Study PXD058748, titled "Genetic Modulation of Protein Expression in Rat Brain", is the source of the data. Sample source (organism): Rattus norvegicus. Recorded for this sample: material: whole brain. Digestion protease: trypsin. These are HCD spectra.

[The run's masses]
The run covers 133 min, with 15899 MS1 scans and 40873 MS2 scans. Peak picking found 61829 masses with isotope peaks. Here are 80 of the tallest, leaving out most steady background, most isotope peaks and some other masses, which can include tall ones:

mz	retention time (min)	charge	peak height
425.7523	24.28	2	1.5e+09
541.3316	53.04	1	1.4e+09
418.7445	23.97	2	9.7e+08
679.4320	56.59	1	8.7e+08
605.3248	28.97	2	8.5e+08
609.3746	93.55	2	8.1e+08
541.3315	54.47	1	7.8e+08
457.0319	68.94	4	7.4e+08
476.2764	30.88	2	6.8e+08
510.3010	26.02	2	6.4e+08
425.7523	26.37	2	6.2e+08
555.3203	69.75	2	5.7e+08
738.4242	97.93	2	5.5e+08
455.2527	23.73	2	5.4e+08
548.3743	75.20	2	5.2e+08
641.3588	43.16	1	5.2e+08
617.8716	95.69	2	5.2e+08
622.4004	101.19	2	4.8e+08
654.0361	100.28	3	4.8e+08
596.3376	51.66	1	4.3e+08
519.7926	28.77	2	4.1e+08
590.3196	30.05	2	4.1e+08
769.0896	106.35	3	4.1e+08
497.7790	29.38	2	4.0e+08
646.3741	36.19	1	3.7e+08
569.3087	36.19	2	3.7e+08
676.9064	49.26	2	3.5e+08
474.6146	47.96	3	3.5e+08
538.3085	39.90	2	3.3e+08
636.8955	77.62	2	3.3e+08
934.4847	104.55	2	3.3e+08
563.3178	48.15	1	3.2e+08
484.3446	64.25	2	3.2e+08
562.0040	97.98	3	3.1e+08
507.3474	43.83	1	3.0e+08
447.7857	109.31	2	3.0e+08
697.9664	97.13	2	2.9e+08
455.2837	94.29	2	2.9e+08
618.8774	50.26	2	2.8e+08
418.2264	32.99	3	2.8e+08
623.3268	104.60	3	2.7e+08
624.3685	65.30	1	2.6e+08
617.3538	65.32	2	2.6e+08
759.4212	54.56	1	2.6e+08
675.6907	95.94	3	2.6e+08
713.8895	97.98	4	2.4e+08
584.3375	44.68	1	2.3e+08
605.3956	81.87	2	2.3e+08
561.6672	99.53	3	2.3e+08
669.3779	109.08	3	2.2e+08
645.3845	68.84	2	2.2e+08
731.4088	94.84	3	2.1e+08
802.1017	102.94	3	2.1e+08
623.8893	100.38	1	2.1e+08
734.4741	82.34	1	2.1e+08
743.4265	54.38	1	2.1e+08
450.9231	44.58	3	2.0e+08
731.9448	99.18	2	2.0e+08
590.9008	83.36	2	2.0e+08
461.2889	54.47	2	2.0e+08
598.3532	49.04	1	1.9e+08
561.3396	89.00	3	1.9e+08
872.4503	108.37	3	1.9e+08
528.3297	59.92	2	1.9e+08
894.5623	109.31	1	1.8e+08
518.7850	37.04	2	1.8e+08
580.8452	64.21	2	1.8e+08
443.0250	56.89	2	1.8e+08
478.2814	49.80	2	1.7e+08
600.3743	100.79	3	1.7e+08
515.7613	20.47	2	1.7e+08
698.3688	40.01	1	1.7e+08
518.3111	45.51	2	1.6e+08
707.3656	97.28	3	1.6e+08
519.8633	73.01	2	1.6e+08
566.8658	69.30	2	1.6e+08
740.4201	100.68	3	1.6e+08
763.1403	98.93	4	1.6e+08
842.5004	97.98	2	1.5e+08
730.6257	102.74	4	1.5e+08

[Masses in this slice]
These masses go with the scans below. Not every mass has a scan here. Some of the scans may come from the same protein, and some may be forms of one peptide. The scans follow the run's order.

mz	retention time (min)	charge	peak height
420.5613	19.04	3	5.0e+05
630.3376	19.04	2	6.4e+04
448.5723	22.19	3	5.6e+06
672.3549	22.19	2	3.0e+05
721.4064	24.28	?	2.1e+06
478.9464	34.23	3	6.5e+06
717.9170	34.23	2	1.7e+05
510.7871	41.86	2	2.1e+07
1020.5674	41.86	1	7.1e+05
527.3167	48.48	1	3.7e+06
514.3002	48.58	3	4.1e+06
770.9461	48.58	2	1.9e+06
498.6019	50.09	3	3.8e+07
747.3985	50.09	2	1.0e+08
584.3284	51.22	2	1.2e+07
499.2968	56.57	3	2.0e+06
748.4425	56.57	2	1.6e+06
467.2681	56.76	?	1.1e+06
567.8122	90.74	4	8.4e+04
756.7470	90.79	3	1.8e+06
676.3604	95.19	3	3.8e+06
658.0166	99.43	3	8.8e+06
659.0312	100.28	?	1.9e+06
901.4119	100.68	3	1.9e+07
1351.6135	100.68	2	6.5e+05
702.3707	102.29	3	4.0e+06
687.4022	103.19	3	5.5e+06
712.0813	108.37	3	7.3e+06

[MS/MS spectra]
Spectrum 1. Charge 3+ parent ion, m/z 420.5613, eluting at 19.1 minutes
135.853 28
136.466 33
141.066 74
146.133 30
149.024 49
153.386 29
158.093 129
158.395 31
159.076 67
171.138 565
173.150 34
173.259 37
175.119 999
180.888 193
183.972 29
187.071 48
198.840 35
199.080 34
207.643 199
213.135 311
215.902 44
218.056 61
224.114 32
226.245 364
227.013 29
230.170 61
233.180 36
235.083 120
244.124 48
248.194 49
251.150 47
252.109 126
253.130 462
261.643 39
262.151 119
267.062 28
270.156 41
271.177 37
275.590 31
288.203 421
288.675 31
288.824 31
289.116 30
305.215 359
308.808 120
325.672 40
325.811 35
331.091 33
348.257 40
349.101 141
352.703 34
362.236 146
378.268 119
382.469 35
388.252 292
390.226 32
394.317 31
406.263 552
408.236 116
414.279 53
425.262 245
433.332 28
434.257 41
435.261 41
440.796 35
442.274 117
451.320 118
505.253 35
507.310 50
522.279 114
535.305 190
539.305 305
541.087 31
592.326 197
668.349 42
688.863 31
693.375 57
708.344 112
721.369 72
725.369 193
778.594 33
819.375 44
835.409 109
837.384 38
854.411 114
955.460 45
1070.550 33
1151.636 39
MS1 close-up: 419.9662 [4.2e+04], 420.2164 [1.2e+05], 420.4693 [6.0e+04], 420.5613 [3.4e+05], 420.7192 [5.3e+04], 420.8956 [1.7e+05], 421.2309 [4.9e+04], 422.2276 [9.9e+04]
Proposed sequence: [+304.2071]-TEGENHLR (firm)
Ion assignments:
y(1)-NH3 158.09
internal EG-CO 159.08
y(1) 175.12
internal EG 187.07
y(3)++ 213.14
internal NH-CO 224.11
internal HL 251.15
internal NH 252.11
y(4)-NH3++ 261.64
y(4)++ 270.16
y(2)-NH3 271.18
y(2) 288.20
tag ion 305.22
y(5)-H2O++ 325.67
a(1) 378.27
b(1) 406.26
y(3)-NH3 408.24
y(3) 425.26
a(2) 507.31
y(4)-NH3 522.28
b(2) 535.31
y(4) 539.31
b(3) 592.33
y(5) 668.35
a(4) 693.38
y(6)-NH3 708.34
b(4) 721.37
y(6) 725.37
b(5) 835.41
y(7)-NH3 837.38
y(7) 854.41

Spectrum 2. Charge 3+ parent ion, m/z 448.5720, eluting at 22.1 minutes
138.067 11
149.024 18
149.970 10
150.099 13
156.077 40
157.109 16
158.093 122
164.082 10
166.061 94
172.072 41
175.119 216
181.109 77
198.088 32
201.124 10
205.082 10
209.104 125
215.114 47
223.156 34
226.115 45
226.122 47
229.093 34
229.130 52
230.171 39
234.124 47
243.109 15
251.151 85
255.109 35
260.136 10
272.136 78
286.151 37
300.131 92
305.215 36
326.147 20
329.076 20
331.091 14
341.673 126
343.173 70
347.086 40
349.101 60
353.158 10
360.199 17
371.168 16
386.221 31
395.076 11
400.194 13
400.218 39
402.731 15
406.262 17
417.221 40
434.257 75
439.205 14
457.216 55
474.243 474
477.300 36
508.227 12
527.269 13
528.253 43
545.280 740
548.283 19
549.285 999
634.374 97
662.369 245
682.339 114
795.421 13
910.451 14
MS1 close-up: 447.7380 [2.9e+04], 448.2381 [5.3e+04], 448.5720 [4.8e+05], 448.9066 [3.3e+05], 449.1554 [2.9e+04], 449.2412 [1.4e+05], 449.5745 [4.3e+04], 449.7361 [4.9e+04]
Proposed sequence: [+304.2071]-EDIHAGGGGAR (firm)
Ion assignments:
y(1)-H2O 157.11
y(1)-NH3 158.09
internal GGG 172.07
y(1) 175.12
internal HA-CO 181.11
internal HA 209.10
internal IH-CO 223.16
internal GGGG 229.09
y(2)-NH3 229.13
internal AGGG 243.11
internal IH 251.15
y(3)-NH3 286.15
tag ion 305.22
y(8)++ 341.67
y(4)-NH3 343.17
y(4) 360.20
y(5)-NH3 400.19
b(4)++ 400.22
a(1) 406.26
y(5) 417.22
b(1) 434.26
y(6)-NH3 457.22
y(6) 474.24
y(7)-NH3 528.25
y(7) 545.28
b(2) 549.29
a(3) 634.37
b(3) 662.37
y(8) 682.34
y(9) 795.42
y(10) 910.45

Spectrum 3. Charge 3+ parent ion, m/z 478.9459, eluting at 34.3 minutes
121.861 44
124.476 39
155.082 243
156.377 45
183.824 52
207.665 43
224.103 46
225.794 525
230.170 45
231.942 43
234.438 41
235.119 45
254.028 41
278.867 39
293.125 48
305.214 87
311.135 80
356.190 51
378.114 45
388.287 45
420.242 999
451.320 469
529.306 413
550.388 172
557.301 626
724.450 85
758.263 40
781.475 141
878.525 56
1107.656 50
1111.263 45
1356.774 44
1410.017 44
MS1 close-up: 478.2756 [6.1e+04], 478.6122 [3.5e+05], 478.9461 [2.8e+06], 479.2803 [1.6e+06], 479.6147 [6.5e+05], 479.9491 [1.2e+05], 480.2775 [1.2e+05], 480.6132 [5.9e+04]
Proposed sequence: [+304.2071]-DHPGSSVK[+304.2071] (firm)
Ion assignments:
internal PG 155.08
internal HP 235.12
tag ion 305.21
b(4)++ 356.19
b(1) 420.24
y(1) 451.32
a(2) 529.31
y(2) 550.39
b(2) 557.30
y(4) 724.45
y(5) 781.48
y(6) 878.53

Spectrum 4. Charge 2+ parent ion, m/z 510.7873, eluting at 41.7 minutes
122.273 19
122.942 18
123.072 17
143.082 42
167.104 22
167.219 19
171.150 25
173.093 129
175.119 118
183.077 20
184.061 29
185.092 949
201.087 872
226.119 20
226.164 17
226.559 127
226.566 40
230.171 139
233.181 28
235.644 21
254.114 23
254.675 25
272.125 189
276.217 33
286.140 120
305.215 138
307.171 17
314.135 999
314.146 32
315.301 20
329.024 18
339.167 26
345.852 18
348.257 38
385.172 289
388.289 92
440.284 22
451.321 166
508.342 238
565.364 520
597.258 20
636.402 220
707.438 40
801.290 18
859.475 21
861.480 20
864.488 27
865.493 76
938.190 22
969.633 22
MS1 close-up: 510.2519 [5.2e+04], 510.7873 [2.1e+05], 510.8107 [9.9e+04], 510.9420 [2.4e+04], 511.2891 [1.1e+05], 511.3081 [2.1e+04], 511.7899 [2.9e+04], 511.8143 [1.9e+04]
Proposed sequence: [+42.0106]-AAEAAGGK[+304.2071] (firm)
Ion assignments:
internal AA 143.08
internal AE-CO 173.09
internal AE-H2O 183.08
b(2) 185.09
internal AE 201.09
internal AEA-H2O 254.11
internal AEA 272.13
a(3) 286.14
tag ion 305.22
b(3) 314.14
b(4) 385.17
y(1) 451.32
y(2) 508.34
y(3) 565.36
y(4) 636.40
y(5) 707.44

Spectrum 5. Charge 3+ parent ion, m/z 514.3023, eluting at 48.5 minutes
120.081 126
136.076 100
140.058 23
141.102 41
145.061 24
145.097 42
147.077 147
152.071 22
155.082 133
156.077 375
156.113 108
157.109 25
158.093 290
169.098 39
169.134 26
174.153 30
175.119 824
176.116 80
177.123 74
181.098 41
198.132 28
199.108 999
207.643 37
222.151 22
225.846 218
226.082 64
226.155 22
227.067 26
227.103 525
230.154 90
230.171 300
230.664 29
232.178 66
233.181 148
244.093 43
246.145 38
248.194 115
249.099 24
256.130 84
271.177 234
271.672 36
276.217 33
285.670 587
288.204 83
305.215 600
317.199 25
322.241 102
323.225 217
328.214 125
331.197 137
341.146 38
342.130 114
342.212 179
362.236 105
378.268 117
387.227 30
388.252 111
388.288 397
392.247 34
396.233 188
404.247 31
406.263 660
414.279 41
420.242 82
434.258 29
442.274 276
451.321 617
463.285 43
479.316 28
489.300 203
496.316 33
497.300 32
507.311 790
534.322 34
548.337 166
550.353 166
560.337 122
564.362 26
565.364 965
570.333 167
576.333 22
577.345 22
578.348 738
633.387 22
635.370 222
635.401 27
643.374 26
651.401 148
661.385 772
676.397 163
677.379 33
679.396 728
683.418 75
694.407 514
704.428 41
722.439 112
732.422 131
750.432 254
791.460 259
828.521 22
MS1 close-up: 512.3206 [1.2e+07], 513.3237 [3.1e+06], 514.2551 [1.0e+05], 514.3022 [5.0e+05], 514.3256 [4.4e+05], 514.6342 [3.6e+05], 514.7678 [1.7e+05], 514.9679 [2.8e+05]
Proposed sequence: [+304.2071]-TTATAPENK[+304.2071] (firm)
Ion assignments:
internal AP-CO 141.10
internal AP 169.10
internal PE-CO 199.11
internal EN-H2O 226.08
internal PE 227.10
internal EN 244.09
tag ion 305.22
internal PEN 341.15
a(1) 378.27
y(4)-H2O++ 387.23
y(4)++ 396.23
b(1) 406.26
y(1) 451.32
a(2) 479.32
b(2)-H2O 489.30
b(2) 507.31
y(2)-NH3 548.34
a(3) 550.35
b(3)-H2O 560.34
y(2) 565.36
b(3) 578.35
a(4) 651.40
b(4)-H2O 661.39
y(3)-H2O 676.40
y(3)-NH3 677.38
b(4) 679.40
y(3) 694.41
a(5) 722.44
b(5)-H2O 732.42
b(5) 750.43
y(4) 791.46

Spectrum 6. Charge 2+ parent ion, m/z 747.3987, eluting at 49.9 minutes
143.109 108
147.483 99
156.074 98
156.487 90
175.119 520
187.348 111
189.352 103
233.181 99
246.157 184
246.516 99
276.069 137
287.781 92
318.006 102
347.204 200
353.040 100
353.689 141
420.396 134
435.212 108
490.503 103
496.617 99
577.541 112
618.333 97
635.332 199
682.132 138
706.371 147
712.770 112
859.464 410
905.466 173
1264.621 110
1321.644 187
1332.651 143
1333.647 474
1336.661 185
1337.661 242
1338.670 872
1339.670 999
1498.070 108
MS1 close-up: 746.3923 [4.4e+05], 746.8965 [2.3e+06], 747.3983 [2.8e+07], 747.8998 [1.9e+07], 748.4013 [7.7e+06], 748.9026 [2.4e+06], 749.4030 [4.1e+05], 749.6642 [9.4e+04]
Proposed sequence: [+304.2071]-SNEAQAIETAR (firm)
Ion assignments:
y(1) 175.12
y(2) 246.16
y(3) 347.20
b(3) 635.33
b(4) 706.37
y(8) 859.46
b(6) 905.47

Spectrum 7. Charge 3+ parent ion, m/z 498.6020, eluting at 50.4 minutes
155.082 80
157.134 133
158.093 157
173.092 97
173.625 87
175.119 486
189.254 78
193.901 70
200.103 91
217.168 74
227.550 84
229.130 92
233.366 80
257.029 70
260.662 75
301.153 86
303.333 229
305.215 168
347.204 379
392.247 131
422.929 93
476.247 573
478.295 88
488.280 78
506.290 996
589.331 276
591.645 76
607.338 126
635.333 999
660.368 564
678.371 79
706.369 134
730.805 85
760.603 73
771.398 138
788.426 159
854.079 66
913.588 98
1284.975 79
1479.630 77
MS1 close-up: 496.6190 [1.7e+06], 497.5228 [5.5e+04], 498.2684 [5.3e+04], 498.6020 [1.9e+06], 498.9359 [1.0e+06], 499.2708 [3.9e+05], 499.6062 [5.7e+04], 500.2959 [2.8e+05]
Same neutral mass as scan 6, in a different charge state and at about the same time. Shared peaks include that scan's b(3), b(4), y(1) and y(3).
Proposed sequence: [+304.2071]-SNEAQAIETAR (firm)
Ion assignments:
internal TA-H2O 155.08
y(1)-NH3 158.09
internal TA 173.09
y(1) 175.12
internal AQ 200.10
y(2)-NH3 229.13
tag ion 305.22
y(3) 347.20
b(1) 392.25
y(4) 476.25
a(2) 478.30
b(2)-H2O 488.28
b(2) 506.29
y(5) 589.33
a(3) 607.34
b(3) 635.33
y(6) 660.37
a(4) 678.37
b(4) 706.37
y(7)-NH3 771.40
y(7) 788.43

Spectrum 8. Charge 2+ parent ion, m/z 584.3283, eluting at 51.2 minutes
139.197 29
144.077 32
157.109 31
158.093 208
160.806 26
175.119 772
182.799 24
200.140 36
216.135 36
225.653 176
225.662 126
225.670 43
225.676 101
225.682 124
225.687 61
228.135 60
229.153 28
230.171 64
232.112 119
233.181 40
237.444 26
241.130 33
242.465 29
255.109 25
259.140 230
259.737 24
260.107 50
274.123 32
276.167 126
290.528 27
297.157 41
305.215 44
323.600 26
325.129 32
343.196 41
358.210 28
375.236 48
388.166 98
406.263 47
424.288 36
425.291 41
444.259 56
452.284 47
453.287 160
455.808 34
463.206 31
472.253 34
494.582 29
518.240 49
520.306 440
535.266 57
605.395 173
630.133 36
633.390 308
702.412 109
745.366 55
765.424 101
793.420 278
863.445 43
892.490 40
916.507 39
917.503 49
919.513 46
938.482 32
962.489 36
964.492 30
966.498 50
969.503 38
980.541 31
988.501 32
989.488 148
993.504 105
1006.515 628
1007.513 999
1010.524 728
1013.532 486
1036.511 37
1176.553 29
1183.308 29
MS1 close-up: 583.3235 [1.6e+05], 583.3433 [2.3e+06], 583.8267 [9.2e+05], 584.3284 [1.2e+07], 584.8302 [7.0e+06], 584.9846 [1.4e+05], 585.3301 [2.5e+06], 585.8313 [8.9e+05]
Proposed sequence: [+304.2071]-TNIC[+57.0215]VTR (firm)
Ion assignments:
y(1)-H2O 157.11
y(1)-NH3 158.09
y(1) 175.12
y(2)-NH3 259.14
y(2) 276.17
tag ion 305.22
y(3)-NH3 358.21
y(3) 375.24
internal NIC[+57.0215] 388.17
b(1) 406.26
y(4)-NH3 518.24
b(2) 520.31
y(4) 535.27
a(3) 605.40
b(3) 633.39
y(6)-NH3 745.37
a(4) 765.42
b(4) 793.42
b(5) 892.49

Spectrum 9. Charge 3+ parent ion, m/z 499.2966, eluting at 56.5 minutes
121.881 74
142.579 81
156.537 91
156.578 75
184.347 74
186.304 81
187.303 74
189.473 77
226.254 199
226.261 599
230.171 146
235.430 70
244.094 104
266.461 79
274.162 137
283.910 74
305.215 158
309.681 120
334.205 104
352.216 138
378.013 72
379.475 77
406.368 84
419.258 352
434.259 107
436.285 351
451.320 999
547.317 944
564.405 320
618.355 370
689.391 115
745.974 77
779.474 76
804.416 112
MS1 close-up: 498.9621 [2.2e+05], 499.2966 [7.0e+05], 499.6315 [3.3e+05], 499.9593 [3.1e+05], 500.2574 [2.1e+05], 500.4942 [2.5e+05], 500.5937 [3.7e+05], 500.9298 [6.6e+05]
Proposed sequence: [+304.2071]-NQAADQIK[+304.2071] (firm)
Ion assignments:
internal DQ 244.09
tag ion 305.22
b(1) 419.26
y(1) 451.32
b(2) 547.32
y(2) 564.41
b(3) 618.36
b(4) 689.39
b(5) 804.42

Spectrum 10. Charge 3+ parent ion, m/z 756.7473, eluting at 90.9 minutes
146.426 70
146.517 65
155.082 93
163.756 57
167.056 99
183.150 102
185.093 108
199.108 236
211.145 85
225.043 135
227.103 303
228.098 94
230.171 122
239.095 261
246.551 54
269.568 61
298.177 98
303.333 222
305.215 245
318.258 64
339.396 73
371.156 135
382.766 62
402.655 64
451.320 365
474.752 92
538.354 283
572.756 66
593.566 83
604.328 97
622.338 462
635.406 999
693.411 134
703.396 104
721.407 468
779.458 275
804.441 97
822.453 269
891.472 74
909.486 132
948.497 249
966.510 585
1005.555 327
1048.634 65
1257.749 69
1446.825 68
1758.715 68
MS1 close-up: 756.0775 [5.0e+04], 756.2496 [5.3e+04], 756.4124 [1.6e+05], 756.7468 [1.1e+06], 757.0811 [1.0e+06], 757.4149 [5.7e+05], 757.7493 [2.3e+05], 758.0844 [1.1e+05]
Proposed sequence: [+304.2071]-TESVTSGPLSPEGSPSK[+304.2071] (firm)
Ion assignments:
internal GP 155.08
internal PL-CO 183.15
internal SP 185.09
internal PE-CO 199.11
internal PL 211.15
internal PE 227.10
internal PLS 298.18
tag ion 305.22
internal SPEG 371.16
y(1) 451.32
y(2) 538.35
b(3)-H2O 604.33
b(3) 622.34
y(3) 635.41
a(4) 693.41
b(4)-H2O 703.40
b(4) 721.41
y(5) 779.46
b(5)-H2O 804.44
b(5) 822.45
b(6)-H2O 891.47
b(6) 909.49
b(7)-H2O 948.50
b(7) 966.51
y(7) 1005.56

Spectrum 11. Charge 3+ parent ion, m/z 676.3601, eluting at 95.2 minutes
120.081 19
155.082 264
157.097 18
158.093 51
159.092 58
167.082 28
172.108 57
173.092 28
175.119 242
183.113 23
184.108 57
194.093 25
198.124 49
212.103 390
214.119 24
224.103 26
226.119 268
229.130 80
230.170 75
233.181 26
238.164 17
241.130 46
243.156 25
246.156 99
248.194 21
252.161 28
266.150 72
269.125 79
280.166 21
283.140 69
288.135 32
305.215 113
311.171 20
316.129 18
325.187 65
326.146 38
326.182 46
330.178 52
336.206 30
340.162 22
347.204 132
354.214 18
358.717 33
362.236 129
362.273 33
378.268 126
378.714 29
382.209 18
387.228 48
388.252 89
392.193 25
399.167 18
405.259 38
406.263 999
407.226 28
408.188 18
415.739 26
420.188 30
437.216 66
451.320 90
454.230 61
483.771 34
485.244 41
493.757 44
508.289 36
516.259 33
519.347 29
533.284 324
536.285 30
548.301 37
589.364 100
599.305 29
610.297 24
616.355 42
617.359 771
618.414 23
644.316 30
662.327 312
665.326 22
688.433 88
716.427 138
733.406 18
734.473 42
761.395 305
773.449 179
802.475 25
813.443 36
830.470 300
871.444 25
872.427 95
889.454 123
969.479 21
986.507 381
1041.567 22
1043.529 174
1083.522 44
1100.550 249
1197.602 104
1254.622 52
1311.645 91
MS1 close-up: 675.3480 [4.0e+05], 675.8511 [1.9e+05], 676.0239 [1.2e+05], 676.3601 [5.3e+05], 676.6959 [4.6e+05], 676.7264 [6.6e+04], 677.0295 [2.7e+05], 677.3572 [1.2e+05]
Proposed sequence: [+304.2071]-TPNVGGPGGPQVEWTAR (firm)
Ion assignments:
internal GP 155.08
internal VG 157.10
y(1)-NH3 158.09
imm. W 159.09
internal TA 173.09
y(1) 175.12
internal PN-CO 184.11
internal PQ-CO 198.12
internal PN 212.10
internal NV 214.12
internal PQ 226.12
y(2)-NH3 229.13
y(2) 246.16
internal GGPG 269.13
internal GPQ 283.14
internal WT 288.14
tag ion 305.22
internal PNV 311.17
internal EW 316.13
internal PQV 325.19
y(3)-NH3 330.18
internal GGPQ 340.16
y(3) 347.20
a(1) 378.27
internal GPQV 382.21
b(1) 406.26
internal PGGPQ 437.22
internal PQVE 454.23
y(8)-NH3++ 485.24
y(8)++ 493.76
y(4)-NH3 516.26
y(4) 533.28
internal PGGPQV 536.29
a(3) 589.36
y(11)++ 599.31
b(3) 617.36
y(5)-H2O 644.32
y(5) 662.33
a(4) 688.43
b(4) 716.43
y(6) 761.40
b(5) 773.45
a(6) 802.48
b(6)-NH3 813.44
b(6) 830.47
y(7)-H2O 871.44
y(7)-NH3 872.43
y(7) 889.45
y(8)-NH3 969.48
y(8) 986.51
b(9) 1041.57
y(9) 1043.53
y(10)-NH3 1083.52
y(10) 1100.55
y(11) 1197.60
y(12) 1254.62
y(13) 1311.65

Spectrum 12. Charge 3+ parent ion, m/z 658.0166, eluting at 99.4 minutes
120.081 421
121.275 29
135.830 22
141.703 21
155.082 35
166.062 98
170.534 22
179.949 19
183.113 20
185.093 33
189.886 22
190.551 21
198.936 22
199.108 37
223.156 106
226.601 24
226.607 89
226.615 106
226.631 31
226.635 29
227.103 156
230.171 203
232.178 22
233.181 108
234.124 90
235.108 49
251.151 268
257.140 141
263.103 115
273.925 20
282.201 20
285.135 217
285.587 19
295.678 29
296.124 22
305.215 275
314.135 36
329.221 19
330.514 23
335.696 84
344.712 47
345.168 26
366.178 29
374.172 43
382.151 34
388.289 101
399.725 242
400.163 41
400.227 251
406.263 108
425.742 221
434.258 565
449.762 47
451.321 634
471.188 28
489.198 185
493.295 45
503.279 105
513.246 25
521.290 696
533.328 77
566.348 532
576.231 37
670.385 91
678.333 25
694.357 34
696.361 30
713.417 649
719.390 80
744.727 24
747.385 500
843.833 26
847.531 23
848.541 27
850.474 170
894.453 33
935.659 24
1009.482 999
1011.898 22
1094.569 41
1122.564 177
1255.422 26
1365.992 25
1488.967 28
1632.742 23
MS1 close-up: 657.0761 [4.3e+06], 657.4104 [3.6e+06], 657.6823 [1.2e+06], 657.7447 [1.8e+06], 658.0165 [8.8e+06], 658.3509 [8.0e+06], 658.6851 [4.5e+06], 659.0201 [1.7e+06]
Proposed sequence: [+304.2071]-ESPEFDLHFDK[+304.2071] (firm)
Ion assignments:
imm. F 120.08
internal SP 185.09
internal PE-CO 199.11
internal LH-CO 223.16
internal PE 227.10
internal FD-CO 235.11
internal LH 251.15
internal HF-CO 257.14
internal FD 263.10
internal HF 285.14
internal SPE-H2O 296.12
tag ion 305.22
internal SPE 314.14
internal DLH 366.18
internal PEF 374.17
internal HFD 400.16
a(1) 406.26
y(4)++ 425.74
b(1) 434.26
y(1) 451.32
internal PEFD 489.20
a(2) 493.30
b(2)-H2O 503.28
internal FDLH 513.25
b(2) 521.29
y(2) 566.35
y(3) 713.42
a(4) 719.39
b(4) 747.39
y(4) 850.47
b(5) 894.45
b(6) 1009.48
a(7) 1094.57
b(7) 1122.56

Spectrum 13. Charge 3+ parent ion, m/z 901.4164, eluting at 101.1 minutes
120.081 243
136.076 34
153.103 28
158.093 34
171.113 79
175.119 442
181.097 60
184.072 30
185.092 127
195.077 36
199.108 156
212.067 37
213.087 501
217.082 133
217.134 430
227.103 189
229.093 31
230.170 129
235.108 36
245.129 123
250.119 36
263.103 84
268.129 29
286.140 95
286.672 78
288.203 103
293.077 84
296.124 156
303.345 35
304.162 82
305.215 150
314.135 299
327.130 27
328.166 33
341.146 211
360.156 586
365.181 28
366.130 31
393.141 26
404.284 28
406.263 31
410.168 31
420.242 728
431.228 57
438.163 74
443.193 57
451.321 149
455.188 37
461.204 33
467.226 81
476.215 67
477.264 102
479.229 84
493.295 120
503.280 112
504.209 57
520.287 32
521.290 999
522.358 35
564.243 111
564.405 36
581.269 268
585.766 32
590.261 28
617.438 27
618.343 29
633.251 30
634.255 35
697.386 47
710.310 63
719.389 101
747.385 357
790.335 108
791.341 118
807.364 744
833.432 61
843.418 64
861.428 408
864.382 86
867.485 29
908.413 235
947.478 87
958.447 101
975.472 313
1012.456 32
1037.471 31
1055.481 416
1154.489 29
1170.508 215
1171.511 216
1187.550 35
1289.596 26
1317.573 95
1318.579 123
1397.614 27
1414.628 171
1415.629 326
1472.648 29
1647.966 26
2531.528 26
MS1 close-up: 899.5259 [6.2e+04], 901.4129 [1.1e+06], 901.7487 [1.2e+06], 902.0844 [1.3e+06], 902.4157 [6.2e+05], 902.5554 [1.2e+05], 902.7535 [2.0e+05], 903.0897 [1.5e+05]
Proposed sequence: [+304.2071]-DTPENNPDTPFDFTPENYER (firm)
Ion assignments:
imm. F 120.08
imm. Y 136.08
y(1)-NH3 158.09
internal TP-CO 171.11
y(1) 175.12
internal TP-H2O 181.10
internal PD-CO 185.09
internal TP 199.11
internal PD 213.09
internal DT 217.08
internal PF-CO 217.13
internal PE 227.10
internal NN 229.09
internal FD-CO 235.11
internal PF 245.13
internal FD 263.10
internal PDT-H2O 296.12
y(2) 304.16
tag ion 305.22
internal PDT 314.14
internal NPD 327.13
internal PEN 341.15
internal PFD 360.16
internal FDF 410.17
b(1) 420.24
internal PENN 455.19
internal DTPF 461.20
y(3) 467.23
a(2) 493.30
b(2)-H2O 503.28
internal PENY 504.21
b(2) 521.29
y(4)-NH3 564.24
y(4) 581.27
b(3) 618.34
internal PENYE 633.25
y(5) 710.31
a(4) 719.39
b(4) 747.39
y(6)-NH3 790.34
y(6) 807.36
a(5) 833.43
b(5)-H2O 843.42
b(5) 861.43
y(14)++ 864.38
y(7) 908.41
a(6) 947.48
b(6)-NH3 958.45
b(6) 975.47
y(8)-H2O 1037.47
y(8) 1055.48
y(9) 1170.51
y(9) M+1 1171.51
b(8) 1187.55
y(10) 1317.57
y(10) M+1 1318.58
y(11)-NH3 1397.61
y(11) 1414.63

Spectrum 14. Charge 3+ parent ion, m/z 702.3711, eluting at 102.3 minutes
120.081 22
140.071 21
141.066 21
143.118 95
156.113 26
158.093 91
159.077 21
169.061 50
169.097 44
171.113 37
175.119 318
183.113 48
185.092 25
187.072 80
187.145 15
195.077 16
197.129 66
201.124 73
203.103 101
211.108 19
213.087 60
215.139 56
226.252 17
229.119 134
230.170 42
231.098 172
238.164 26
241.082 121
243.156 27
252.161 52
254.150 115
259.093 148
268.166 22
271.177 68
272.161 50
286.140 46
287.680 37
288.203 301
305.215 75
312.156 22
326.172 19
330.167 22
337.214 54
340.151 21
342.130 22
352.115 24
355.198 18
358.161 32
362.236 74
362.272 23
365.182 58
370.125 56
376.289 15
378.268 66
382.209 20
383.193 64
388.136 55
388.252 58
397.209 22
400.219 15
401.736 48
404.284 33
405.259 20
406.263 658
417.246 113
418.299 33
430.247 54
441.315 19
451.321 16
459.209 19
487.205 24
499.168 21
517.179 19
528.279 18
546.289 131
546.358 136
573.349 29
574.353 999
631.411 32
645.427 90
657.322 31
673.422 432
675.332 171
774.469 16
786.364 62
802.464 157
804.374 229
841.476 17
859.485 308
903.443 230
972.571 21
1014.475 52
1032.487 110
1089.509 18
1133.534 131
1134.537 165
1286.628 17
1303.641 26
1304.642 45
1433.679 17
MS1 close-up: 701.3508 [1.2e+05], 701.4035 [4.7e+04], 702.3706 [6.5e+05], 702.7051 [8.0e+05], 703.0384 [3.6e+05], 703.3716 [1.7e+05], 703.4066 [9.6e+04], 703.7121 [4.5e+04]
Proposed sequence: [+304.2071]-TPAVEGLTEVEEEELR (firm)
Ion assignments:
internal AV-CO 143.12
y(1)-NH3 158.09
internal EG-CO 159.08
internal EG-H2O 169.06
internal PA 169.10
internal AV 171.11
y(1) 175.12
internal EG 187.07
internal LT-CO 187.15
internal LT-H2O 197.13
internal VE-CO 201.12
internal TE-CO 203.10
internal VE-H2O 211.11
internal TE-H2O 213.09
internal LT 215.14
internal VE 229.12
internal TE 231.10
internal EE-H2O 241.08
internal GLT-H2O 254.15
internal EE 259.09
internal PAV 268.17
y(2)-NH3 271.18
internal GLT 272.16
internal VEG 286.14
y(2) 288.20
tag ion 305.22
internal TEV-H2O 312.16
internal TEV 330.17
internal EVE-H2O 340.15
internal EVE 358.16
internal EEE-H2O 370.13
a(1) 378.27
internal EEE 388.14
internal PAVE 397.21
y(3)-NH3 400.22
b(1) 406.26
y(3) 417.25
internal TEVE 459.21
internal EVEE 487.21
internal EEEE 517.18
y(4)-H2O 528.28
y(4) 546.29
a(3) 546.36
b(3) 574.35
a(4) 645.43
y(5)-H2O 657.32
b(4) 673.42
y(5) 675.33
a(5) 774.47
y(6)-H2O 786.36
b(5) 802.46
y(6) 804.37
b(6)-H2O 841.48
b(6) 859.49
y(7) 903.44
b(7) 972.57
y(8)-H2O 1014.48
y(8) 1032.49
y(9) 1133.53
y(9) M+1 1134.54
y(11) 1303.64

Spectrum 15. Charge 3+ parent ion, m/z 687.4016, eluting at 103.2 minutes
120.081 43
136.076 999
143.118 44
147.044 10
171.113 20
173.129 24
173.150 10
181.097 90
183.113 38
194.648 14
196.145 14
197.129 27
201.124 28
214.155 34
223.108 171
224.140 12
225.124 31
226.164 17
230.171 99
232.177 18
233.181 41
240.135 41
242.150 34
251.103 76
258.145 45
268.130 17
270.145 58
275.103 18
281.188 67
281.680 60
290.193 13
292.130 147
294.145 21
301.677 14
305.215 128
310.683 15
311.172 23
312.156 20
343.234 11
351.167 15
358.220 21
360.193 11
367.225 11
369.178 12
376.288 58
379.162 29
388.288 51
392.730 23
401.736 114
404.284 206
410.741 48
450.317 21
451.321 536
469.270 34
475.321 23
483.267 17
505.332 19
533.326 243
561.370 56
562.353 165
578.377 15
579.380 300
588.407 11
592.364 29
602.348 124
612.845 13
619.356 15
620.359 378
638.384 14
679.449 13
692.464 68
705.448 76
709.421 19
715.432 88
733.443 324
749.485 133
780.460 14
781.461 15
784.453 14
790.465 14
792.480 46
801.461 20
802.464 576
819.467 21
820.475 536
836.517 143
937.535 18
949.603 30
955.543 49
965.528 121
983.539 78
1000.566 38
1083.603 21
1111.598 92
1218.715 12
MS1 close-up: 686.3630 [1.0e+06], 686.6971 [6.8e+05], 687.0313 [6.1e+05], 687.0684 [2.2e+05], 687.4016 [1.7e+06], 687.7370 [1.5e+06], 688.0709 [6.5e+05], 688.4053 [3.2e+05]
Proposed sequence: [+304.2071]-VESLSYQLSGLQK[+304.2071] (firm)
Ion assignments:
imm. Y 136.08
internal GL-CO 143.12
internal GL 171.11
internal SL-CO 173.13
internal SL-H2O 183.11
internal SL 201.12
internal QL-CO 214.16
internal SY-CO 223.11
y(1)++ 226.16
internal LSG-H2O 240.14
internal QL 242.15
internal SY 251.10
internal LSG 258.15
y(2)-NH3++ 281.68
y(2)++ 290.19
internal YQ 292.13
tag ion 305.22
a(1) 376.29
internal SYQ 379.16
b(1) 404.28
y(1) 451.32
a(2) 505.33
b(2) 533.33
y(2)-H2O 561.37
y(2)-NH3 562.35
y(2) 579.38
a(3) 592.36
b(3)-H2O 602.35
b(3) 620.36
y(3) 692.46
a(4) 705.45
b(4)-H2O 715.43
b(4) 733.44
y(4) 749.49
a(5) 792.48
b(5)-H2O 802.46
b(5) 820.48
y(5) 836.52
y(6) 949.60
a(6) 955.54
b(6)-H2O 965.53
b(6) 983.54
a(7) 1083.60
b(7) 1111.60

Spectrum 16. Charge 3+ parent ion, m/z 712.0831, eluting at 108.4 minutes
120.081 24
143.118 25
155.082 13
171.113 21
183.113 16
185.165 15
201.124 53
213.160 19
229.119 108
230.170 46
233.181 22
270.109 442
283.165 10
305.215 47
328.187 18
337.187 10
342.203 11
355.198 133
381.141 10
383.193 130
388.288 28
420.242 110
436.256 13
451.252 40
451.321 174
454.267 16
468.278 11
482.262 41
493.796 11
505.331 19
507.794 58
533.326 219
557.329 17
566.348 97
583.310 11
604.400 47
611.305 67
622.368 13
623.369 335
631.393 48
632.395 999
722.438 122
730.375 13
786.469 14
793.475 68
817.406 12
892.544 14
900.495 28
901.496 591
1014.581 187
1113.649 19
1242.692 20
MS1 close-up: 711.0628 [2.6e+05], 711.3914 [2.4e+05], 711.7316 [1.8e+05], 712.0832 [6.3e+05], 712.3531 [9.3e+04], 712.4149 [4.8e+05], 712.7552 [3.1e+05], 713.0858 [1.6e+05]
Proposed sequence: [+304.2071]-DIVPGDIVEVAVGDK[+304.2071] (firm)
Ion assignments:
internal VA-CO 143.12
internal PG 155.08
internal VA 171.11
internal IV-CO 185.17
internal DI-CO 201.12
internal IV 213.16
internal DI 229.12
internal PGD 270.11
tag ion 305.22
internal DIV 328.19
internal IVE 342.20
internal PGDI 383.19
b(1) 420.24
y(1) 451.32
internal PGDIV 482.26
a(2) 505.33
b(2) 533.33
y(2) 566.35
a(3) 604.40
internal PGDIVE 611.31
y(3) 623.37
b(3) 632.40
y(4) 722.44
b(5) 786.47
y(5) 793.48
y(6) 892.54
b(6) 901.50
b(7) 1014.58
b(8) 1113.65
b(9) 1242.69

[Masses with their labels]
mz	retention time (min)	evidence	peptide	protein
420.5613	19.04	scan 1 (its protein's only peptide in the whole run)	[+304.2071]-TEGENHLR	KIAA0319 like (A0A8I6APE1) (rests on one peptide)
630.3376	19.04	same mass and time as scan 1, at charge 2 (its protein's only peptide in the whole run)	[+304.2071]-TEGENHLR	KIAA0319 like (A0A8I6APE1) (rests on one peptide)
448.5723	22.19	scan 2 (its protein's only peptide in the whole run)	[+304.2071]-EDIHAGGGGAR	Hnrnpa0 (rests on one peptide)
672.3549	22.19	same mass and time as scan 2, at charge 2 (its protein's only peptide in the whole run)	[+304.2071]-EDIHAGGGGAR	Hnrnpa0 (rests on one peptide)
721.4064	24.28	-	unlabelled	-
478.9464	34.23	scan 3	[+304.2071]-DHPGSSVK[+304.2071]	Scn2a
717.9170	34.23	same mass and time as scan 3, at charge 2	[+304.2071]-DHPGSSVK[+304.2071]	Scn2a
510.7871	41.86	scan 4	[+42.0106]-AAEAAGGK[+304.2071]	Exoc4
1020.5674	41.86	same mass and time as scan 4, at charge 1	[+42.0106]-AAEAAGGK[+304.2071]	Exoc4
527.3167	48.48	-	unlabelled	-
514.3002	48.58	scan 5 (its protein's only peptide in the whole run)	[+304.2071]-TTATAPENK[+304.2071]	KIAA1549 homolog (D3Z9D0) (rests on one peptide)
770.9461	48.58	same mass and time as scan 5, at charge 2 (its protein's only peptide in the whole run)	[+304.2071]-TTATAPENK[+304.2071]	KIAA1549 homolog (D3Z9D0) (rests on one peptide)
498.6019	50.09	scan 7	[+304.2071]-SNEAQAIETAR	Ube2n
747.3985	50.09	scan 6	[+304.2071]-SNEAQAIETAR	Ube2n
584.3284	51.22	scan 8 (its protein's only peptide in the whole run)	[+304.2071]-TNIC[+57.0215]VTR	Acadl (rests on one peptide)
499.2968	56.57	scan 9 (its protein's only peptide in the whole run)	[+304.2071]-NQAADQIK[+304.2071]	Suclg2 (rests on one peptide)
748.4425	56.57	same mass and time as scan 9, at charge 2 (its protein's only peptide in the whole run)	[+304.2071]-NQAADQIK[+304.2071]	Suclg2 (rests on one peptide)
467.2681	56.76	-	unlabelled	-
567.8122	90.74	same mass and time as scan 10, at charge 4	[+304.2071]-TESVTSGPLSPEGSPSK[+304.2071]	Add2
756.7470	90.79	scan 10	[+304.2071]-TESVTSGPLSPEGSPSK[+304.2071]	Add2
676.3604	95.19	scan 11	[+304.2071]-TPNVGGPGGPQVEWTAR	Myh14
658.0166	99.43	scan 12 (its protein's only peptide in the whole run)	[+304.2071]-ESPEFDLHFDK[+304.2071]	Exoc1 (rests on one peptide)
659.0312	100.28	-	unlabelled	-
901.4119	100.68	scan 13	[+304.2071]-DTPENNPDTPFDFTPENYER	Ndufv2
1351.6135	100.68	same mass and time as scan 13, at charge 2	[+304.2071]-DTPENNPDTPFDFTPENYER	Ndufv2
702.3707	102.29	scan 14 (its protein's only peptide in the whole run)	[+304.2071]-TPAVEGLTEVEEEELR	Tpd52l2 (rests on one peptide)
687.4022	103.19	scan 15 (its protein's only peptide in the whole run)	[+304.2071]-VESLSYQLSGLQK[+304.2071]	Lmnb2 (rests on one peptide)
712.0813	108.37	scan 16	[+304.2071]-DIVPGDIVEVAVGDK[+304.2071]	Atp2a3 (or a close relative)